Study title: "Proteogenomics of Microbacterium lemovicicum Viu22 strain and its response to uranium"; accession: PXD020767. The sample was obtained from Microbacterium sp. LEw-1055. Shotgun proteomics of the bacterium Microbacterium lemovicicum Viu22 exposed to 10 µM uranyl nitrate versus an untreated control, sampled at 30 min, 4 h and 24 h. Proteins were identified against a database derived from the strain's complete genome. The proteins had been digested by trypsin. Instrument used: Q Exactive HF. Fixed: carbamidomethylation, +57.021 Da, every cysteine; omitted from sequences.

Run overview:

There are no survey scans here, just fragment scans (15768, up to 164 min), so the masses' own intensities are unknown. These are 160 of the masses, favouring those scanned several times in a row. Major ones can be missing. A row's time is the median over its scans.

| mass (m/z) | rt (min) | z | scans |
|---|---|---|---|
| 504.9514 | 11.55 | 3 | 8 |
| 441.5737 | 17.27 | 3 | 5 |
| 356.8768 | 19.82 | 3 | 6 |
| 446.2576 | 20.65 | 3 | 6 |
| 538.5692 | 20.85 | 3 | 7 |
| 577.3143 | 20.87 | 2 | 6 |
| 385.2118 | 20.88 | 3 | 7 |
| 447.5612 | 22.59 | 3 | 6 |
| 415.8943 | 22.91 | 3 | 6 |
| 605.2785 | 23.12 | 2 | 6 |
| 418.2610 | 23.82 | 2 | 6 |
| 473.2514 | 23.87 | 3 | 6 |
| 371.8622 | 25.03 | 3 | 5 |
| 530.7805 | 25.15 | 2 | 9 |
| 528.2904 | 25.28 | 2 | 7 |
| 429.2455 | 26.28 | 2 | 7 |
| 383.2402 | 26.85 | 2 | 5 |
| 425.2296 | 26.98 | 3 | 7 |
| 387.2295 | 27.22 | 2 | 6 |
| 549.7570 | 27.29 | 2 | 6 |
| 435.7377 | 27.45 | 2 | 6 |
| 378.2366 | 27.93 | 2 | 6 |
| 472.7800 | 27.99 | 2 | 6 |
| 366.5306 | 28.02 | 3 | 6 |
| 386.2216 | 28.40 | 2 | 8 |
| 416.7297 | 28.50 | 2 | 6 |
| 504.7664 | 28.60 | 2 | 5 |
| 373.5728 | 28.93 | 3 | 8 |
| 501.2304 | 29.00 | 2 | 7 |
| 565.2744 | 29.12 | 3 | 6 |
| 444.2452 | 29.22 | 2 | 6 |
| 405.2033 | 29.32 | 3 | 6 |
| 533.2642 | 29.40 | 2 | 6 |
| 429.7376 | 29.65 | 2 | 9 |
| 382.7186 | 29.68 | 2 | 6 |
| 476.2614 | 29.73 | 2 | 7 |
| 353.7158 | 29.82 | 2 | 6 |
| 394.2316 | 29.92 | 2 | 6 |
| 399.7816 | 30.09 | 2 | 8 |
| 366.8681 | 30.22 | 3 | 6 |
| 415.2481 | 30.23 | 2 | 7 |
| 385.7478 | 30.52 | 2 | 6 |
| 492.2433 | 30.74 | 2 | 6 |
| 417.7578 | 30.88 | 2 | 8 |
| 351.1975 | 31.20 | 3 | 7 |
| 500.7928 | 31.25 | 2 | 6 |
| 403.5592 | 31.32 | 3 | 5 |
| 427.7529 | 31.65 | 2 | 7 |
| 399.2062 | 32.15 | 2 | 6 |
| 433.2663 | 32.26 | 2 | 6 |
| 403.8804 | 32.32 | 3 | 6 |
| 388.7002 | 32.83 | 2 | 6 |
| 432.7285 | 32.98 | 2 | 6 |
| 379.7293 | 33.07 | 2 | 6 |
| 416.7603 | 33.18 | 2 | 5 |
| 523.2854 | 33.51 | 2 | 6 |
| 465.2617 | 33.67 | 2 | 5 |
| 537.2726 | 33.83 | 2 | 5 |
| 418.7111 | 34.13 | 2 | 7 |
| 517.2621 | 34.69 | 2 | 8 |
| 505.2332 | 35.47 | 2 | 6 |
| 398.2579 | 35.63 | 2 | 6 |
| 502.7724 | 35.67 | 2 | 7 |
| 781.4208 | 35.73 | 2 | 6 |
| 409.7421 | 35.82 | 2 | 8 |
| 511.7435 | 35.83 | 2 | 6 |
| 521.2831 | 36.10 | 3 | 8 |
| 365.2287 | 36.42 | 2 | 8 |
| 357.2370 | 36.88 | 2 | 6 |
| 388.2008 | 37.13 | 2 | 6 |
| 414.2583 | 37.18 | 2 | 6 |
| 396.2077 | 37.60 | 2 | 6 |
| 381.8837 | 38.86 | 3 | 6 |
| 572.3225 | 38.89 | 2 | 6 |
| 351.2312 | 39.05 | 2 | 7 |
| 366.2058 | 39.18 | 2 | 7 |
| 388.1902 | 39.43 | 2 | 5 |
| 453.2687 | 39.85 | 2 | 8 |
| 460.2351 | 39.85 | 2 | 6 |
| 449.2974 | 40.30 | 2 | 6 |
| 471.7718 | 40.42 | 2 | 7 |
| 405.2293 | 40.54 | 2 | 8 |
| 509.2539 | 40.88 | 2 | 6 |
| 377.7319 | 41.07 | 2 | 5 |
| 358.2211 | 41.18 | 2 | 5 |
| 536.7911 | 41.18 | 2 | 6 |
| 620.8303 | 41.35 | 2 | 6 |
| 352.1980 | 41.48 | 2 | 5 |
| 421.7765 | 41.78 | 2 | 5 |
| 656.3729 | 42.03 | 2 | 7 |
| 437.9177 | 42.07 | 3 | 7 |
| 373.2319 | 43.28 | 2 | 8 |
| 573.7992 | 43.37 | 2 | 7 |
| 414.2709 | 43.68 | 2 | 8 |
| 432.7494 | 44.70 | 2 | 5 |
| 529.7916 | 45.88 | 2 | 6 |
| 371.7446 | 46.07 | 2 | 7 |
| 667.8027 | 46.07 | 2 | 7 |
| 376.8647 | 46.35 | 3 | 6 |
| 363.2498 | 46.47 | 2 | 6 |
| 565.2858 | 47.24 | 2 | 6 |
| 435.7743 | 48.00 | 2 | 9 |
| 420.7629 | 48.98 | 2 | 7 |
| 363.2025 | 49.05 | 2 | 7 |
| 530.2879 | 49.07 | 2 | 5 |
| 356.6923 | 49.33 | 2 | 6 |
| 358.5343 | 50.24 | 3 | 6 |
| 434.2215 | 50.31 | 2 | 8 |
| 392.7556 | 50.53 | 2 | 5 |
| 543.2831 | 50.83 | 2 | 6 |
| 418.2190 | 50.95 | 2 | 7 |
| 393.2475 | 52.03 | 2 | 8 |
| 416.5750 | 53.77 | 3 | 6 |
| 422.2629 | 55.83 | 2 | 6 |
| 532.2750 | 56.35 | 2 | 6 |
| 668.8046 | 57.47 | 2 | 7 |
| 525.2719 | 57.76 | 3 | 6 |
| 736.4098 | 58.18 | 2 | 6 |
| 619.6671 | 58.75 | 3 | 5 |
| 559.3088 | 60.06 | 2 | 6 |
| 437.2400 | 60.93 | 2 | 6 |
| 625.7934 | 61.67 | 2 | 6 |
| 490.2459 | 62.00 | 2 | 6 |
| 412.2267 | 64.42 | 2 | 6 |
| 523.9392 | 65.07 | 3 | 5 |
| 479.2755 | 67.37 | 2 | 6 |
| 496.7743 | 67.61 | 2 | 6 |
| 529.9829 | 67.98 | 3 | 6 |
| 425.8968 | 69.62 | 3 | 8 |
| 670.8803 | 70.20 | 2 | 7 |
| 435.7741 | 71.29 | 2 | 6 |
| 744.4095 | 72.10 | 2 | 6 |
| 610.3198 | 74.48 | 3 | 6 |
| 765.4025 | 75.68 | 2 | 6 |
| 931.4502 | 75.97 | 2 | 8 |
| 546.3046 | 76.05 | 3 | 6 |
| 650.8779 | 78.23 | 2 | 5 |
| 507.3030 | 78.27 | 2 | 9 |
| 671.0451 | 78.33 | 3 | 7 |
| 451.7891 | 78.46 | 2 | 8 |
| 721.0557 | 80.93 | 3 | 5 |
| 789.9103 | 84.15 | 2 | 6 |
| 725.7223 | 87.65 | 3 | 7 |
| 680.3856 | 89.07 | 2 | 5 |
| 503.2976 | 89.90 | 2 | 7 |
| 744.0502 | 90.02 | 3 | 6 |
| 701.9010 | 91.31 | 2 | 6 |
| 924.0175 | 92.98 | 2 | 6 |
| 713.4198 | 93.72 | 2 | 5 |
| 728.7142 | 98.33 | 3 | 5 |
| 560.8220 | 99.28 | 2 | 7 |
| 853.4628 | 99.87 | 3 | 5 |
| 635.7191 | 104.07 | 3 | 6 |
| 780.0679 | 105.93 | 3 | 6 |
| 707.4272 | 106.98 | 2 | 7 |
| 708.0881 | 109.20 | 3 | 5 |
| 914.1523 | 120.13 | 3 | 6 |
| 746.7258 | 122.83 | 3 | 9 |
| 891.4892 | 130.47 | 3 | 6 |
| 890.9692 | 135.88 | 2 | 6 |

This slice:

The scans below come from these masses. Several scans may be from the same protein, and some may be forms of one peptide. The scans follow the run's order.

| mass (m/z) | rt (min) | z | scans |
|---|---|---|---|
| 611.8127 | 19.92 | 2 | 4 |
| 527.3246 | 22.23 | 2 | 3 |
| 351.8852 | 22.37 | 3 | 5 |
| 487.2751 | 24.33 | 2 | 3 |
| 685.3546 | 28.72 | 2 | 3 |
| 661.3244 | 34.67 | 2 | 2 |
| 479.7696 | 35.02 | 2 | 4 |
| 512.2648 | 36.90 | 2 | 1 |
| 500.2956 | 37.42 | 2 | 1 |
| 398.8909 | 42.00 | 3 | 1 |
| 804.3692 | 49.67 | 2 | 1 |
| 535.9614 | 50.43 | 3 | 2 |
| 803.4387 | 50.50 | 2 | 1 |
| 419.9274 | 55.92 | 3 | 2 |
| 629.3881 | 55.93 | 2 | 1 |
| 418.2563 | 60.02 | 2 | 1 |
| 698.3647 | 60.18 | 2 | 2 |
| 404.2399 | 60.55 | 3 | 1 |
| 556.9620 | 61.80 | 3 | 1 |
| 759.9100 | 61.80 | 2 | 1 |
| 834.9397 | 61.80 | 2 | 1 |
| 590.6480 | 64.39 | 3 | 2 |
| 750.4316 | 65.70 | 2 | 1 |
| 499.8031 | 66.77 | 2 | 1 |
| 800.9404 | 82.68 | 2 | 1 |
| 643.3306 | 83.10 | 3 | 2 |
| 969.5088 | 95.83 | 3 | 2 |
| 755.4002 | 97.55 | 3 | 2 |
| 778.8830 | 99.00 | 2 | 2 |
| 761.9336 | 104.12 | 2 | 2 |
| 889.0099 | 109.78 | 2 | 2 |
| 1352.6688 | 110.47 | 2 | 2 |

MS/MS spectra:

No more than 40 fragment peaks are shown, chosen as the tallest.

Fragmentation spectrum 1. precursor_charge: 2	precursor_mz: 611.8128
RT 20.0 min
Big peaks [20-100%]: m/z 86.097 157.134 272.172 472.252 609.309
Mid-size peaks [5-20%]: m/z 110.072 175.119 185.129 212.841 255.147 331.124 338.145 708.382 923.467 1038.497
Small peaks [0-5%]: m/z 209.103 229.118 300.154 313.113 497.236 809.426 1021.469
Fragment matches: L/I immonium = 86.097, H immonium = 110.072, a2 = 157.134, y1 = 175.119, b2 = 185.129, internal HA = 209.103, internal ID = 229.118, y2-NH3 = 255.147, y2 = 272.172, b3 = 300.154, internal DNT-H2O = 313.113, internal DNT = 331.124, internal HAE = 338.145, y4 = 472.252, b5-H2O = 497.236, y5 = 609.309, y6 = 708.382, y7 = 809.426, y8 = 923.467, y9-NH3 = 1021.469, y9 = 1038.497
Peptide matches: {"AIDNTVHAEPR": "very strong"}

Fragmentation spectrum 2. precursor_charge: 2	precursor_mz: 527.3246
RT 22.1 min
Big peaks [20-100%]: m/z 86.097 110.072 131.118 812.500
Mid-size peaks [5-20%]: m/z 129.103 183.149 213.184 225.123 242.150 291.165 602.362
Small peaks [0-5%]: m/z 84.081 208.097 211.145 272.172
Fragment matches: K-NH3 immonium = 84.081, L/I immonium = 86.097, internal PL-CO = 183.149, internal PL = 211.145, b2-NH3 = 225.123, b2 = 242.150, y2 = 272.172, y5 = 602.362, y7 = 812.500
Peptide matches: {"IQPLTTKPR": "strong"}

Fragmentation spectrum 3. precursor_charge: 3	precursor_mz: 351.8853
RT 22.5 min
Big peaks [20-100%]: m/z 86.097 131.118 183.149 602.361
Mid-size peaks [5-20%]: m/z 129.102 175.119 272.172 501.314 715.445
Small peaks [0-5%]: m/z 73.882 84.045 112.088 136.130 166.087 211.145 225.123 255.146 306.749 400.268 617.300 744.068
Fragment matches: Q-NH3 immonium = 84.045, L/I immonium = 86.097, R-NH3 immonium = 112.088, y1 = 175.119, internal PL-CO = 183.149, internal PL = 211.145, b2-NH3 = 225.123, y2-NH3 = 255.146, y2 = 272.172, y3 = 400.268, y4 = 501.314, y5 = 602.361, y6 = 715.445
Peptide matches: {"IQPLTTKPR": "very strong"}

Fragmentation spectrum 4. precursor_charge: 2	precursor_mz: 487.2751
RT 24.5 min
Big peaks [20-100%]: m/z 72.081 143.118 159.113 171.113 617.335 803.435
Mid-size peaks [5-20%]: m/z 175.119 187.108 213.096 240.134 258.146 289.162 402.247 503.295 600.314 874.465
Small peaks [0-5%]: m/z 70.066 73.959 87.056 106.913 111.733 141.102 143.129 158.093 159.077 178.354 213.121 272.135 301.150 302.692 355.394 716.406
Fragment matches: V immonium = 72.081, N immonium = 87.056, a2 = 143.118, y1-NH3 = 158.093, internal AS = 159.077, internal SV-CO = 159.113, b2 = 171.113, y1 = 175.119, internal SV = 187.108, b3-H2O = 240.134, b3 = 258.146, y2-NH3 = 272.135, y2 = 289.162, internal SVN = 301.150, y3 = 402.247, y4 = 503.295, y5-NH3 = 600.314, y5 = 617.335, y6 = 716.406, y7 = 803.435, y8 = 874.465
Peptide matches: {"VASVNTINR": "very strong"}
From: a variant or close relative of 50S ribosomal protein L23 (rplW, A0ACD4B480, Microbacterium maritypicum)

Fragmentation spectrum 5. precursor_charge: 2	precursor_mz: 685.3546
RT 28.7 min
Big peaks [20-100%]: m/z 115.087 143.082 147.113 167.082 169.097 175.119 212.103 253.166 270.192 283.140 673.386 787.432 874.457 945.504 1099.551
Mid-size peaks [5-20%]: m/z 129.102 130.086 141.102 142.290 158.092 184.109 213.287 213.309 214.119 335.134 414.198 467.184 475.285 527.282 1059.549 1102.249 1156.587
Fragment matches: a2 = 115.087, y1-H2O = 129.102, y1-NH3 = 130.086, internal AP-CO = 141.102, b2 = 143.082, y1 = 147.113, internal AP = 169.097, internal PN-CO = 184.109, internal PN = 212.103, b3 = 214.119, internal APN = 283.140, internal NPTT = 414.198, y4 = 475.285, internal PTTNI = 527.282, y6 = 673.386, y7 = 787.432, y8 = 874.457, y9 = 945.504, y10 = 1059.549, y11 = 1156.587
Peptide matches: {"AAAPNASNPTTNIK": "very strong"}

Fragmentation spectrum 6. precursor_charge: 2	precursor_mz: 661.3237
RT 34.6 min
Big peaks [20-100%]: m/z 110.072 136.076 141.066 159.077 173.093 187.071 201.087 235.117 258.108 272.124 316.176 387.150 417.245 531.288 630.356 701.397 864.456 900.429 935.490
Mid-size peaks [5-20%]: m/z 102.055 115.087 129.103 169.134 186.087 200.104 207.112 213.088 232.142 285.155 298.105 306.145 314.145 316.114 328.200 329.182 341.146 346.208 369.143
Fragment matches: E immonium = 102.055, y1-H2O = 129.103, Y immonium = 136.076, a2 = 159.077, internal AE-CO = 173.093, internal NA = 186.087, b2 = 187.071, internal AQ = 200.104, internal AE = 201.087, b3 = 258.108, internal AEA = 272.124, internal AVN = 285.155, internal DAE-H2O = 298.105, internal AYA = 306.145, internal NAQ = 314.145, internal DAE = 316.114, y3-H2O = 328.200, y3-NH3 = 329.182, y3 = 346.208, b4-H2O = 369.143, b4 = 387.150, y4 = 417.245, y5 = 531.288, y6 = 630.356, y7 = 701.397, y8 = 864.456, y9 = 935.490
Peptide matches: {"ADAEAYAVNAQAK": "very strong"}

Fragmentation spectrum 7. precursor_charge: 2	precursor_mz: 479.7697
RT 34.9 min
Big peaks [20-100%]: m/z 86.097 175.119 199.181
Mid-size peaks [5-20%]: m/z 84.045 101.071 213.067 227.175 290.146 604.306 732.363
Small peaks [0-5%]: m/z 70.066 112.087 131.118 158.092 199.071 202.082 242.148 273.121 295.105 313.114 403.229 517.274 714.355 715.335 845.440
Fragment matches: Q-NH3 immonium = 84.045, L/I immonium = 86.097, Q immonium = 101.071, R-NH3 immonium = 112.087, y1-NH3 = 158.092, y1 = 175.119, a2 = 199.181, internal SN = 202.082, b2 = 227.175, internal LQ = 242.148, y2-NH3 = 273.121, y2 = 290.146, y3 = 403.229, y4 = 517.274, y5 = 604.306, y6-H2O = 714.355, y6-NH3 = 715.335, y6 = 732.363, y7 = 845.440
Peptide matches: {"LLQSNLDR": "very strong"}

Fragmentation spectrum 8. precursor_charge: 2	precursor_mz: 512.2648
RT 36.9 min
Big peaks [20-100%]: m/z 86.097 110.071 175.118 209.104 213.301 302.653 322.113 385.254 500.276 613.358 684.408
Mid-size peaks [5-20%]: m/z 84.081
Fragment matches: L/I immonium = 86.097, H immonium = 110.071, y1 = 175.118, internal HA = 209.104, b3-H2O = 322.113, y3 = 385.254, y4 = 500.276, y5 = 613.358, y6 = 684.408
Peptide matches: {"SDHALDLPR": "very strong"}

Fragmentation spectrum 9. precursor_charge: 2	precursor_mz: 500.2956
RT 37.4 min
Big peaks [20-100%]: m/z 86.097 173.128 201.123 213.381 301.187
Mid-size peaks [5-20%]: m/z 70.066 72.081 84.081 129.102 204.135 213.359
Fragment matches: P immonium = 70.066, V immonium = 72.081, K-NH3 immonium = 84.081, L/I immonium = 86.097, y1-H2O = 129.102, a2 = 173.128, b2 = 201.123, y2 = 204.135, y3 = 301.187
Peptide matches: {"SLTVVAQPGK": "strong"}

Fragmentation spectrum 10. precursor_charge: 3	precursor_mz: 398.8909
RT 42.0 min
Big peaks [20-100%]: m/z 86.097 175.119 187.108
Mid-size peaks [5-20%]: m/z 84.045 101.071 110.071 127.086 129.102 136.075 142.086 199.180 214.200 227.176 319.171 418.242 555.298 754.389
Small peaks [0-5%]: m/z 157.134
Fragment matches: Q-NH3 immonium = 84.045, L/I immonium = 86.097, Q immonium = 101.071, H immonium = 110.071, y1 = 175.119, a2 = 187.108, internal LL-CO = 199.180, internal LL = 227.176, y3 = 319.171, y4 = 418.242, y5 = 555.298, y7 = 754.389
Peptide matches: {"DVLLAQHVGSR": "very strong"}

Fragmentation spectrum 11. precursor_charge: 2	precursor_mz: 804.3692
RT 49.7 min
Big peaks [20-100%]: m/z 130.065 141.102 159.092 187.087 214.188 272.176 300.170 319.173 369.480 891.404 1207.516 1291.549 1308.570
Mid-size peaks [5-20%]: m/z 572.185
Fragment matches: W immonium = 159.092, a2 = 272.176, b2 = 300.170, y3 = 319.173, y9 = 891.404, y12 = 1207.516, y13-NH3 = 1291.549, y13 = 1308.570
Peptide matches: {"LWTNSDGTEVADGSR": "strong"}

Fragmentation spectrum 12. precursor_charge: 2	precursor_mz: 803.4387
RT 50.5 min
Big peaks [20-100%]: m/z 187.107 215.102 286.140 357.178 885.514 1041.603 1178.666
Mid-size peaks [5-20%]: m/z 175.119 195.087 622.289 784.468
Fragment matches: y1 = 175.119, a2 = 187.107, internal HG = 195.087, b2 = 215.102, b3 = 286.140, b4 = 357.178, b7 = 622.289, y7 = 784.468, y8 = 885.514, y10 = 1041.603, y11 = 1178.666
Peptide matches: {"DVAAAHGVTPTQAVLR": "very strong"}

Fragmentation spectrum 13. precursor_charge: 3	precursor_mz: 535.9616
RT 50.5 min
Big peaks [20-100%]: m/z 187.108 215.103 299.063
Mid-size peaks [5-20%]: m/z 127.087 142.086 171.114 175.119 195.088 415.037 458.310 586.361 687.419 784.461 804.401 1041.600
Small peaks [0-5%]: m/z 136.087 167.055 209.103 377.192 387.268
Same neutral mass as scan 12, in a different charge state and at about the same time. Recurring here: scan 12's b2, y1, y7 and y10.
Fragment matches: internal VA = 171.114, y1 = 175.119, a2 = 187.108, internal HG = 195.088, internal AH = 209.103, b2 = 215.103, y3 = 387.268, y4 = 458.310, y5 = 586.361, y6 = 687.419, y7 = 784.461, b9-H2O = 804.401, y10 = 1041.600
Peptide matches: {"DVAAAHGVTPTQAVLR": "very strong"}

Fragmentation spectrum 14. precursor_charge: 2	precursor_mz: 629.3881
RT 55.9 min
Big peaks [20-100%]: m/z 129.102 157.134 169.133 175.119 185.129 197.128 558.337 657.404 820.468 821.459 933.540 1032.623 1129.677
Fragment matches: internal PV-CO = 169.133, y1 = 175.119, internal PV = 197.128, y6 = 558.337, y7 = 657.404, y8 = 820.468, y9 = 933.540, y10 = 1032.623, y11 = 1129.677
Peptide matches: {"KPVLYVGGGVIR": "very strong"}
From: a variant or close relative of Acetolactate synthase (RSA3_10065, A0A147F774, Microbacterium testaceum)

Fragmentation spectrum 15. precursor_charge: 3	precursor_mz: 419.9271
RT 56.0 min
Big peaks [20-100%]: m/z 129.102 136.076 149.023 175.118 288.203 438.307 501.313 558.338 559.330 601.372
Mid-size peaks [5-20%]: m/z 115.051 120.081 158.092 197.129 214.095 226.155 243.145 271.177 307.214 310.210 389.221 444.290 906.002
Fragment matches: internal GG = 115.051, Y immonium = 136.076, y1-NH3 = 158.092, y1 = 175.118, internal PV = 197.129, b2 = 226.155, y2-NH3 = 271.177, y2 = 288.203, b3-H2O = 307.214, internal PVL = 310.210, b4 = 438.307, y4 = 444.290, y5 = 501.313, y6 = 558.338, b5 = 601.372
Peptide matches: {"KPVLYVGGGVIR": "very strong"}
From: a variant or close relative of Acetolactate synthase (RSA3_10065, A0A147F774, Microbacterium testaceum)

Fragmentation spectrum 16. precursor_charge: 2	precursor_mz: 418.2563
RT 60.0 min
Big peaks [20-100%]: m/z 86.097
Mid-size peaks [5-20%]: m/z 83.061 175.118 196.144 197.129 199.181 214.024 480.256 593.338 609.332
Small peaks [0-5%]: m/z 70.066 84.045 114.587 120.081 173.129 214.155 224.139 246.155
Fragment matches: L/I immonium = 86.097, y1 = 175.118, a2 = 199.181, y2 = 246.155, y5 = 609.332
Peptide matches: {"LLSLYAR": "strong"}
From: Pantothenate kinase (coaA, A0A4Y3QGB0, Microbacterium testaceum)

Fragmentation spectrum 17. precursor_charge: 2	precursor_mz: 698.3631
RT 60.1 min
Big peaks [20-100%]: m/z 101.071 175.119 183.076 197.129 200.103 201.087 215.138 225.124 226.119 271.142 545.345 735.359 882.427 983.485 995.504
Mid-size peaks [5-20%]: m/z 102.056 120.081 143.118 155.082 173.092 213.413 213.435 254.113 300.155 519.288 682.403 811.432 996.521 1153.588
Fragment matches: a1 = 102.056, y1 = 175.119, a2 = 215.138, b2-H2O = 225.124, b3 = 300.155, y5 = 545.345, y6 = 682.403, y7 = 811.432, y9 = 983.485, y11 = 1153.588
Peptide matches: {"ELGLGDEHSGILR": "very strong"}

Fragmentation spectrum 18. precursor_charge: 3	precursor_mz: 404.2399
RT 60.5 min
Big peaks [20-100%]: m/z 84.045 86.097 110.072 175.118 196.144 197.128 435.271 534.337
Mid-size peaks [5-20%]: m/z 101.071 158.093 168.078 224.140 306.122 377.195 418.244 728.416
Fragment matches: Q-NH3 immonium = 84.045, L/I immonium = 86.097, a1 = 101.071, H immonium = 110.072, y1-NH3 = 158.093, y1 = 175.118, b2-H2O = 224.140, y3-NH3 = 418.244, y3 = 435.271, y4 = 534.337, y6 = 728.416
Peptide matches: {"QLLQGHVFLR": "strong"}
From: SseB protein N-terminal domain-containing protein (MTE01_01460, A0A4Y3QG75, Microbacterium testaceum)

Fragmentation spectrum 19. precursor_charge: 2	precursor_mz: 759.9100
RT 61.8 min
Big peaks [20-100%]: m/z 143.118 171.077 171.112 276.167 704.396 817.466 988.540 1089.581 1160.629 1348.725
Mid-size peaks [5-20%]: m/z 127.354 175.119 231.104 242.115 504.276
Fragment matches: a2 = 143.118, b2 = 171.112, y1 = 175.119, y2 = 276.167, y4 = 504.276, y6 = 704.396, y7 = 817.466, y9 = 988.540, y10 = 1089.581, y11 = 1160.629, y13 = 1348.725
Peptide matches: {"AVTSATGNLSLVETR": "very strong"}

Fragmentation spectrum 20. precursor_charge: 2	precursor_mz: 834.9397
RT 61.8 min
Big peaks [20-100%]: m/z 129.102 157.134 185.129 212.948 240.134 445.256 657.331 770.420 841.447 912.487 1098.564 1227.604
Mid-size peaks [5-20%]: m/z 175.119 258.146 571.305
Fragment matches: a2 = 157.134, y1 = 175.119, b2 = 185.129, internal EK-H2O = 240.134, internal EK = 258.146, y4 = 445.256, b5 = 571.305, y6 = 657.331, y7 = 770.420, y8 = 841.447, y9 = 912.487, y10 = 1098.564, y11 = 1227.604
Peptide matches: {"AIEKEWAALPDAAQR": "very strong"}

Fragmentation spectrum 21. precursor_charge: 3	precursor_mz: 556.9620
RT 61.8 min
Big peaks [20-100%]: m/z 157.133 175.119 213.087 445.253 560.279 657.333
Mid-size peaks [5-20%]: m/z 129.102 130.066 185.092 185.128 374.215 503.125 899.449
The same neutral mass as scan 20, in a different charge state and at about the same time. Shared peaks include scan 20's b2, y1, y4 and y6.
Fragment matches: a2 = 157.133, y1 = 175.119, internal PD-CO = 185.092, b2 = 185.128, internal PD = 213.087, y3 = 374.215, y4 = 445.253, y5 = 560.279, y6 = 657.333, b8 = 899.449
Peptide matches: {"AIEKEWAALPDAAQR": "very strong"}

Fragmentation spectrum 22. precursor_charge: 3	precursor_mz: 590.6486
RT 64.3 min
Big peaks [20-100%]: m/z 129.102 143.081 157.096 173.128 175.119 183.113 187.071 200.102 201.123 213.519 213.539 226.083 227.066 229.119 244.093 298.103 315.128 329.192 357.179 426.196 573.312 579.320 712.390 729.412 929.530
Fragment matches: b2 = 143.081, y1 = 175.119, internal DAG = 244.093, internal AQD = 315.128, y3 = 329.192, internal AGVE = 357.179, y10 2+ = 579.320, y6-NH3 = 712.390, y6 = 729.412, y8 = 929.530
Peptide matches: {"AAQDAGVEVTVPFRPGR": "strong"}

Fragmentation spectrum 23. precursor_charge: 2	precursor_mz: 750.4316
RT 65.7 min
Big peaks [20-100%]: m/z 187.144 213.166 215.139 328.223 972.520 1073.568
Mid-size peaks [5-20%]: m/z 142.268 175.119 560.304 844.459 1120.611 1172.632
Fragment matches: y1 = 175.119, a2 = 187.144, b2 = 215.139, b3 = 328.223, y6 = 560.304, y10 = 844.459, y12 = 972.520, y13 = 1073.568, y14 = 1172.632
Peptide matches: {"TILVTGAGGGIGGATVR": "strong"}
From: Short-chain dehydrogenase/reductase (MTE01_21820, A0A4Y3QMZ1, Microbacterium testaceum)

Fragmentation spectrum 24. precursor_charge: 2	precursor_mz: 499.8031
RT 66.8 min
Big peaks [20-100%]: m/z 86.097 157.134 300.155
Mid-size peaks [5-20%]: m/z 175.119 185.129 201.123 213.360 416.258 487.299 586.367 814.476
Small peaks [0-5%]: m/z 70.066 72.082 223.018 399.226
Fragment matches: V immonium = 72.082, L/I immonium = 86.097, a2 = 157.134, y1 = 175.119, b2 = 185.129, b3 = 300.155, y8-NH3 2+ = 399.226, y4 = 416.258, y5 = 487.299, y6 = 586.367, y8 = 814.476
Peptide matches: {"IADIVAGIAR": "very strong"}
From: Phosphoribosylformylglycinamidine cyclo-ligase (purM, A0A4Y3QKH2, Microbacterium testaceum)

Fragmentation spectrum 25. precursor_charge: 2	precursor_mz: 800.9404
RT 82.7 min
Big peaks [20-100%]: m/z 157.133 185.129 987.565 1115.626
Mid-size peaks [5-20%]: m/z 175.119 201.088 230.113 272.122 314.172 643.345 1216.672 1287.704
Fragment matches: a2 = 157.133, y1 = 175.119, b2 = 185.129, internal AE = 201.088, internal ATG = 230.113, internal AEA = 272.122, b3 = 314.172, y9 = 987.565, y11 = 1115.626, y12 = 1216.672, y13 = 1287.704
Peptide matches: {"LAEATGAPVVTTLMAR": "strong"}
From: Acetolactate synthase (RSA3_10065, A0A147F774, Microbacterium testaceum)

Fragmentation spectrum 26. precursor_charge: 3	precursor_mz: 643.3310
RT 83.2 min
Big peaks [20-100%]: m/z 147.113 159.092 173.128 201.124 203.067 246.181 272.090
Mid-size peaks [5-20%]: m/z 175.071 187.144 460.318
Fragment matches: y1 = 147.113, W immonium = 159.092, a2 = 173.128, internal SS = 175.071, b2 = 201.124, internal SD = 203.067, y2 = 246.181, y4 = 460.318
Peptide matches: {"LSSDSAWEHDVQITLVK": "strong"}

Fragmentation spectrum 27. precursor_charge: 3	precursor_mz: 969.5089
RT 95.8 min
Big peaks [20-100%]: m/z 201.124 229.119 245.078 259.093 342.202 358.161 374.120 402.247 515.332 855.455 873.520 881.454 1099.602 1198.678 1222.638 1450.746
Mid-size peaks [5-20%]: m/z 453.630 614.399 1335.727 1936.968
Fragment matches: a2 = 201.124, b2 = 229.119, internal DE = 245.078, internal EE = 259.093, b3 = 342.202, internal LDE = 358.161, internal DEE = 374.120, y3 = 402.247, y4 = 515.332, y5 = 614.399, b7 = 855.455, y8 = 873.520, y10 = 1099.602, y11 = 1198.678, b11 = 1222.638, b12 = 1335.727, b13 = 1450.746, b17 = 1936.968
Peptide matches: {"IDLLDERPQAAIDEEVEPGTTVLVQR": "very strong"}

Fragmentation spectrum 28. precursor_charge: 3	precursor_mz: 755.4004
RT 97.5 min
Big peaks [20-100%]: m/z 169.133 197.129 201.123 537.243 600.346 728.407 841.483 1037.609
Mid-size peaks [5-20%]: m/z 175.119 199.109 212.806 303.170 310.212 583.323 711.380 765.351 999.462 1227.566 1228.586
Fragment matches: internal PV-CO = 169.133, y1 = 175.119, internal PV = 197.129, internal PT = 199.109, a2 = 201.123, internal PVL = 310.212, internal PTNHS = 537.243, y5-NH3 = 583.323, y5 = 600.346, y6-NH3 = 711.380, y6 = 728.407, b7 = 765.351, y7 = 841.483, y9 = 1037.609, b11 = 1227.566
Peptide matches: {"DIPTNHSPFFAPVLQPTLNR": "strong"}

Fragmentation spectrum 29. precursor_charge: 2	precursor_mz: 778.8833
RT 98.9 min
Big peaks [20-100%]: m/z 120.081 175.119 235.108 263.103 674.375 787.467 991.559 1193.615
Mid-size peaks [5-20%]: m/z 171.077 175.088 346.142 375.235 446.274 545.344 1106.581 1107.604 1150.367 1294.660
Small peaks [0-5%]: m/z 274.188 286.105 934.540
Fragment matches: F immonium = 120.081, y1 = 175.119, a2 = 235.108, b2 = 263.103, y2 = 274.188, b3-H2O = 346.142, y3 = 375.235, y4 = 446.274, y5 = 545.344, y6 = 674.375, y7 = 787.467, y8 = 934.540, y9 = 991.559, y10 = 1106.581, y11 = 1193.615, y12 = 1294.660
Peptide matches: {"DFTSDGFIEVATVR": "very strong"}

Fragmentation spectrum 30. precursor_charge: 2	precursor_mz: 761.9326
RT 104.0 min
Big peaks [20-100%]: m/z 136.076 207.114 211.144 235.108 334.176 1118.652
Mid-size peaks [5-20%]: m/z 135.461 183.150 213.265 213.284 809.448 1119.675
Fragment matches: Y immonium = 136.076, internal PL-CO = 183.150, a2 = 207.114, internal PL = 211.144, b2 = 235.108, b3 = 334.176, y7 = 809.448, y10 = 1118.652
Peptide matches: {"AYVAPLVYATLVSR": "strong"}

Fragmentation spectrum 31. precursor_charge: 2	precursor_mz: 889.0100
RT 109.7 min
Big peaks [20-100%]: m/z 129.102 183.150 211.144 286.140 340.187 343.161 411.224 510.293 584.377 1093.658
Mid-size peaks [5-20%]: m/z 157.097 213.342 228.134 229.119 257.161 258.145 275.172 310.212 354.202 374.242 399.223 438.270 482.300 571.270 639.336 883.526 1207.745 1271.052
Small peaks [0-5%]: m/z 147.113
Fragment matches: y1-H2O = 129.102, y1 = 147.113, internal GV = 157.097, internal LP-CO = 183.150, internal LP = 211.144, internal VQ = 228.134, internal DL = 229.119, y2-H2O = 257.161, a3 = 258.145, y2 = 275.172, b3 = 286.140, internal VPI = 310.212, internal ELP = 340.187, b4 = 343.161, y3 = 374.242, internal LGVE = 399.223, internal PLEA = 411.224, internal PIVQ = 438.270, internal PLEAV = 510.293, b6 = 571.270, y5 = 584.377, y8 = 883.526, y10 = 1093.658
Peptide matches: {"GDLGVELPLEAVPIVQK": "very strong"}
From: Pyruvate kinase (pyk, A0A2T7WHM2, Microbacterium testaceum)

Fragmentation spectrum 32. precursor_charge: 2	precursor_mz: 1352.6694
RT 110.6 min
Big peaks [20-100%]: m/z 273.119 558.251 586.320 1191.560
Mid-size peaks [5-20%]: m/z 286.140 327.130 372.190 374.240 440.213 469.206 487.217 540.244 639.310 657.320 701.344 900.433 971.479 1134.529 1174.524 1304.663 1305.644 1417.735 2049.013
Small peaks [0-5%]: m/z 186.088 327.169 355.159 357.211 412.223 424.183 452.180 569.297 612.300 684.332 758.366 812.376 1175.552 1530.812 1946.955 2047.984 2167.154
Fragment matches: internal GQ = 186.088, b3 = 273.119, internal VDA = 286.140, internal PDN = 327.130, b4-NH3 = 355.159, y3-NH3 = 357.211, b4 = 372.190, y3 = 374.240, internal PDNL = 440.213, b5-H2O = 469.206, b5 = 487.217, b6-H2O = 540.244, b6 = 558.251, y5-NH3 = 569.297, y5 = 586.320, b7-H2O = 639.310, b7 = 657.320, y6 = 701.344, b8 = 758.366, y7-NH3 = 812.376, y8 = 900.433, y9 = 971.479, y10 = 1134.529, b12 = 1174.524, y11 = 1191.560, y12 = 1304.663, y13 = 1417.735, y14 = 1530.812, y18 = 1946.955, y19 = 2047.984
Peptide matches: {"SGQVDAVTTDEAILIGYAAQDPDNLK": "very strong"}

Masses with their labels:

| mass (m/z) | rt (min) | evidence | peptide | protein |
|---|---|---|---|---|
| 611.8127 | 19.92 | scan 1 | AIDNTVHAEPR | - |
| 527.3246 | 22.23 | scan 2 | IQPLTTKPR | - |
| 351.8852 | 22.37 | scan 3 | IQPLTTKPR | - |
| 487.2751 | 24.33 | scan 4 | VASVNTINR | a variant or close relative of rplW |
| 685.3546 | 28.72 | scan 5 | AAAPNASNPTTNIK | - |
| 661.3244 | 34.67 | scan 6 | ADAEAYAVNAQAK | - |
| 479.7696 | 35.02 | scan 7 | LLQSNLDR | - |
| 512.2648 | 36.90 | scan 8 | SDHALDLPR | - |
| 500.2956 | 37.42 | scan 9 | SLTVVAQPGK | - |
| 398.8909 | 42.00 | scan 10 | DVLLAQHVGSR | - |
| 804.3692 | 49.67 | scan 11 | LWTNSDGTEVADGSR | - |
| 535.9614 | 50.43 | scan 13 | DVAAAHGVTPTQAVLR | - |
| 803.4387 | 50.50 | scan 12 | DVAAAHGVTPTQAVLR | - |
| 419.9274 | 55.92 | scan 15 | KPVLYVGGGVIR | a variant or close relative of Acetolactate synthase (A0A147F774) |
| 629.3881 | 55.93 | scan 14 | KPVLYVGGGVIR | a variant or close relative of Acetolactate synthase (A0A147F774) |
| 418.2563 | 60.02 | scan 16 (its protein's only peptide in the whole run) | LLSLYAR | coaA (rests on one peptide) |
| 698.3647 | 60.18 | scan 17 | ELGLGDEHSGILR | - |
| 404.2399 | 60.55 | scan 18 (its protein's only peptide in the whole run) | QLLQGHVFLR | SseB protein N-terminal domain-containing protein (A0A4Y3QG75) (rests on one peptide) |
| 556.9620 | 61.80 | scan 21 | AIEKEWAALPDAAQR | - |
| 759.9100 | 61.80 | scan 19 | AVTSATGNLSLVETR | - |
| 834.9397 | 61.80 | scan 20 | AIEKEWAALPDAAQR | - |
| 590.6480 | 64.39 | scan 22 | AAQDAGVEVTVPFRPGR | - |
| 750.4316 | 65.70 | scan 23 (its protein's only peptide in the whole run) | TILVTGAGGGIGGATVR | Short-chain dehydrogenase/reductase (A0A4Y3QMZ1) (rests on one peptide) |
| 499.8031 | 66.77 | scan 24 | IADIVAGIAR | purM |
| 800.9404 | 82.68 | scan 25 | LAEATGAPVVTTLMAR | Acetolactate synthase (A0A147F774) |
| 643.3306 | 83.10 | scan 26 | LSSDSAWEHDVQITLVK | - |
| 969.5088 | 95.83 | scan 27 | IDLLDERPQAAIDEEVEPGTTVLVQR | - |
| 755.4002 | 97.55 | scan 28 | DIPTNHSPFFAPVLQPTLNR | - |
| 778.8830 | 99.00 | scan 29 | DFTSDGFIEVATVR | - |
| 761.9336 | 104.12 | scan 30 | AYVAPLVYATLVSR | - |
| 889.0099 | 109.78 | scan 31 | GDLGVELPLEAVPIVQK | pyk |
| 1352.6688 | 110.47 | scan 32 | SGQVDAVTTDEAILIGYAAQDPDNLK | - |

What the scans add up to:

- Scans 14, 15 and 25: 2 peptides of Acetolactate synthase (RSA3_10065, A0A147F774, Microbacterium testaceum) or of its close relatives.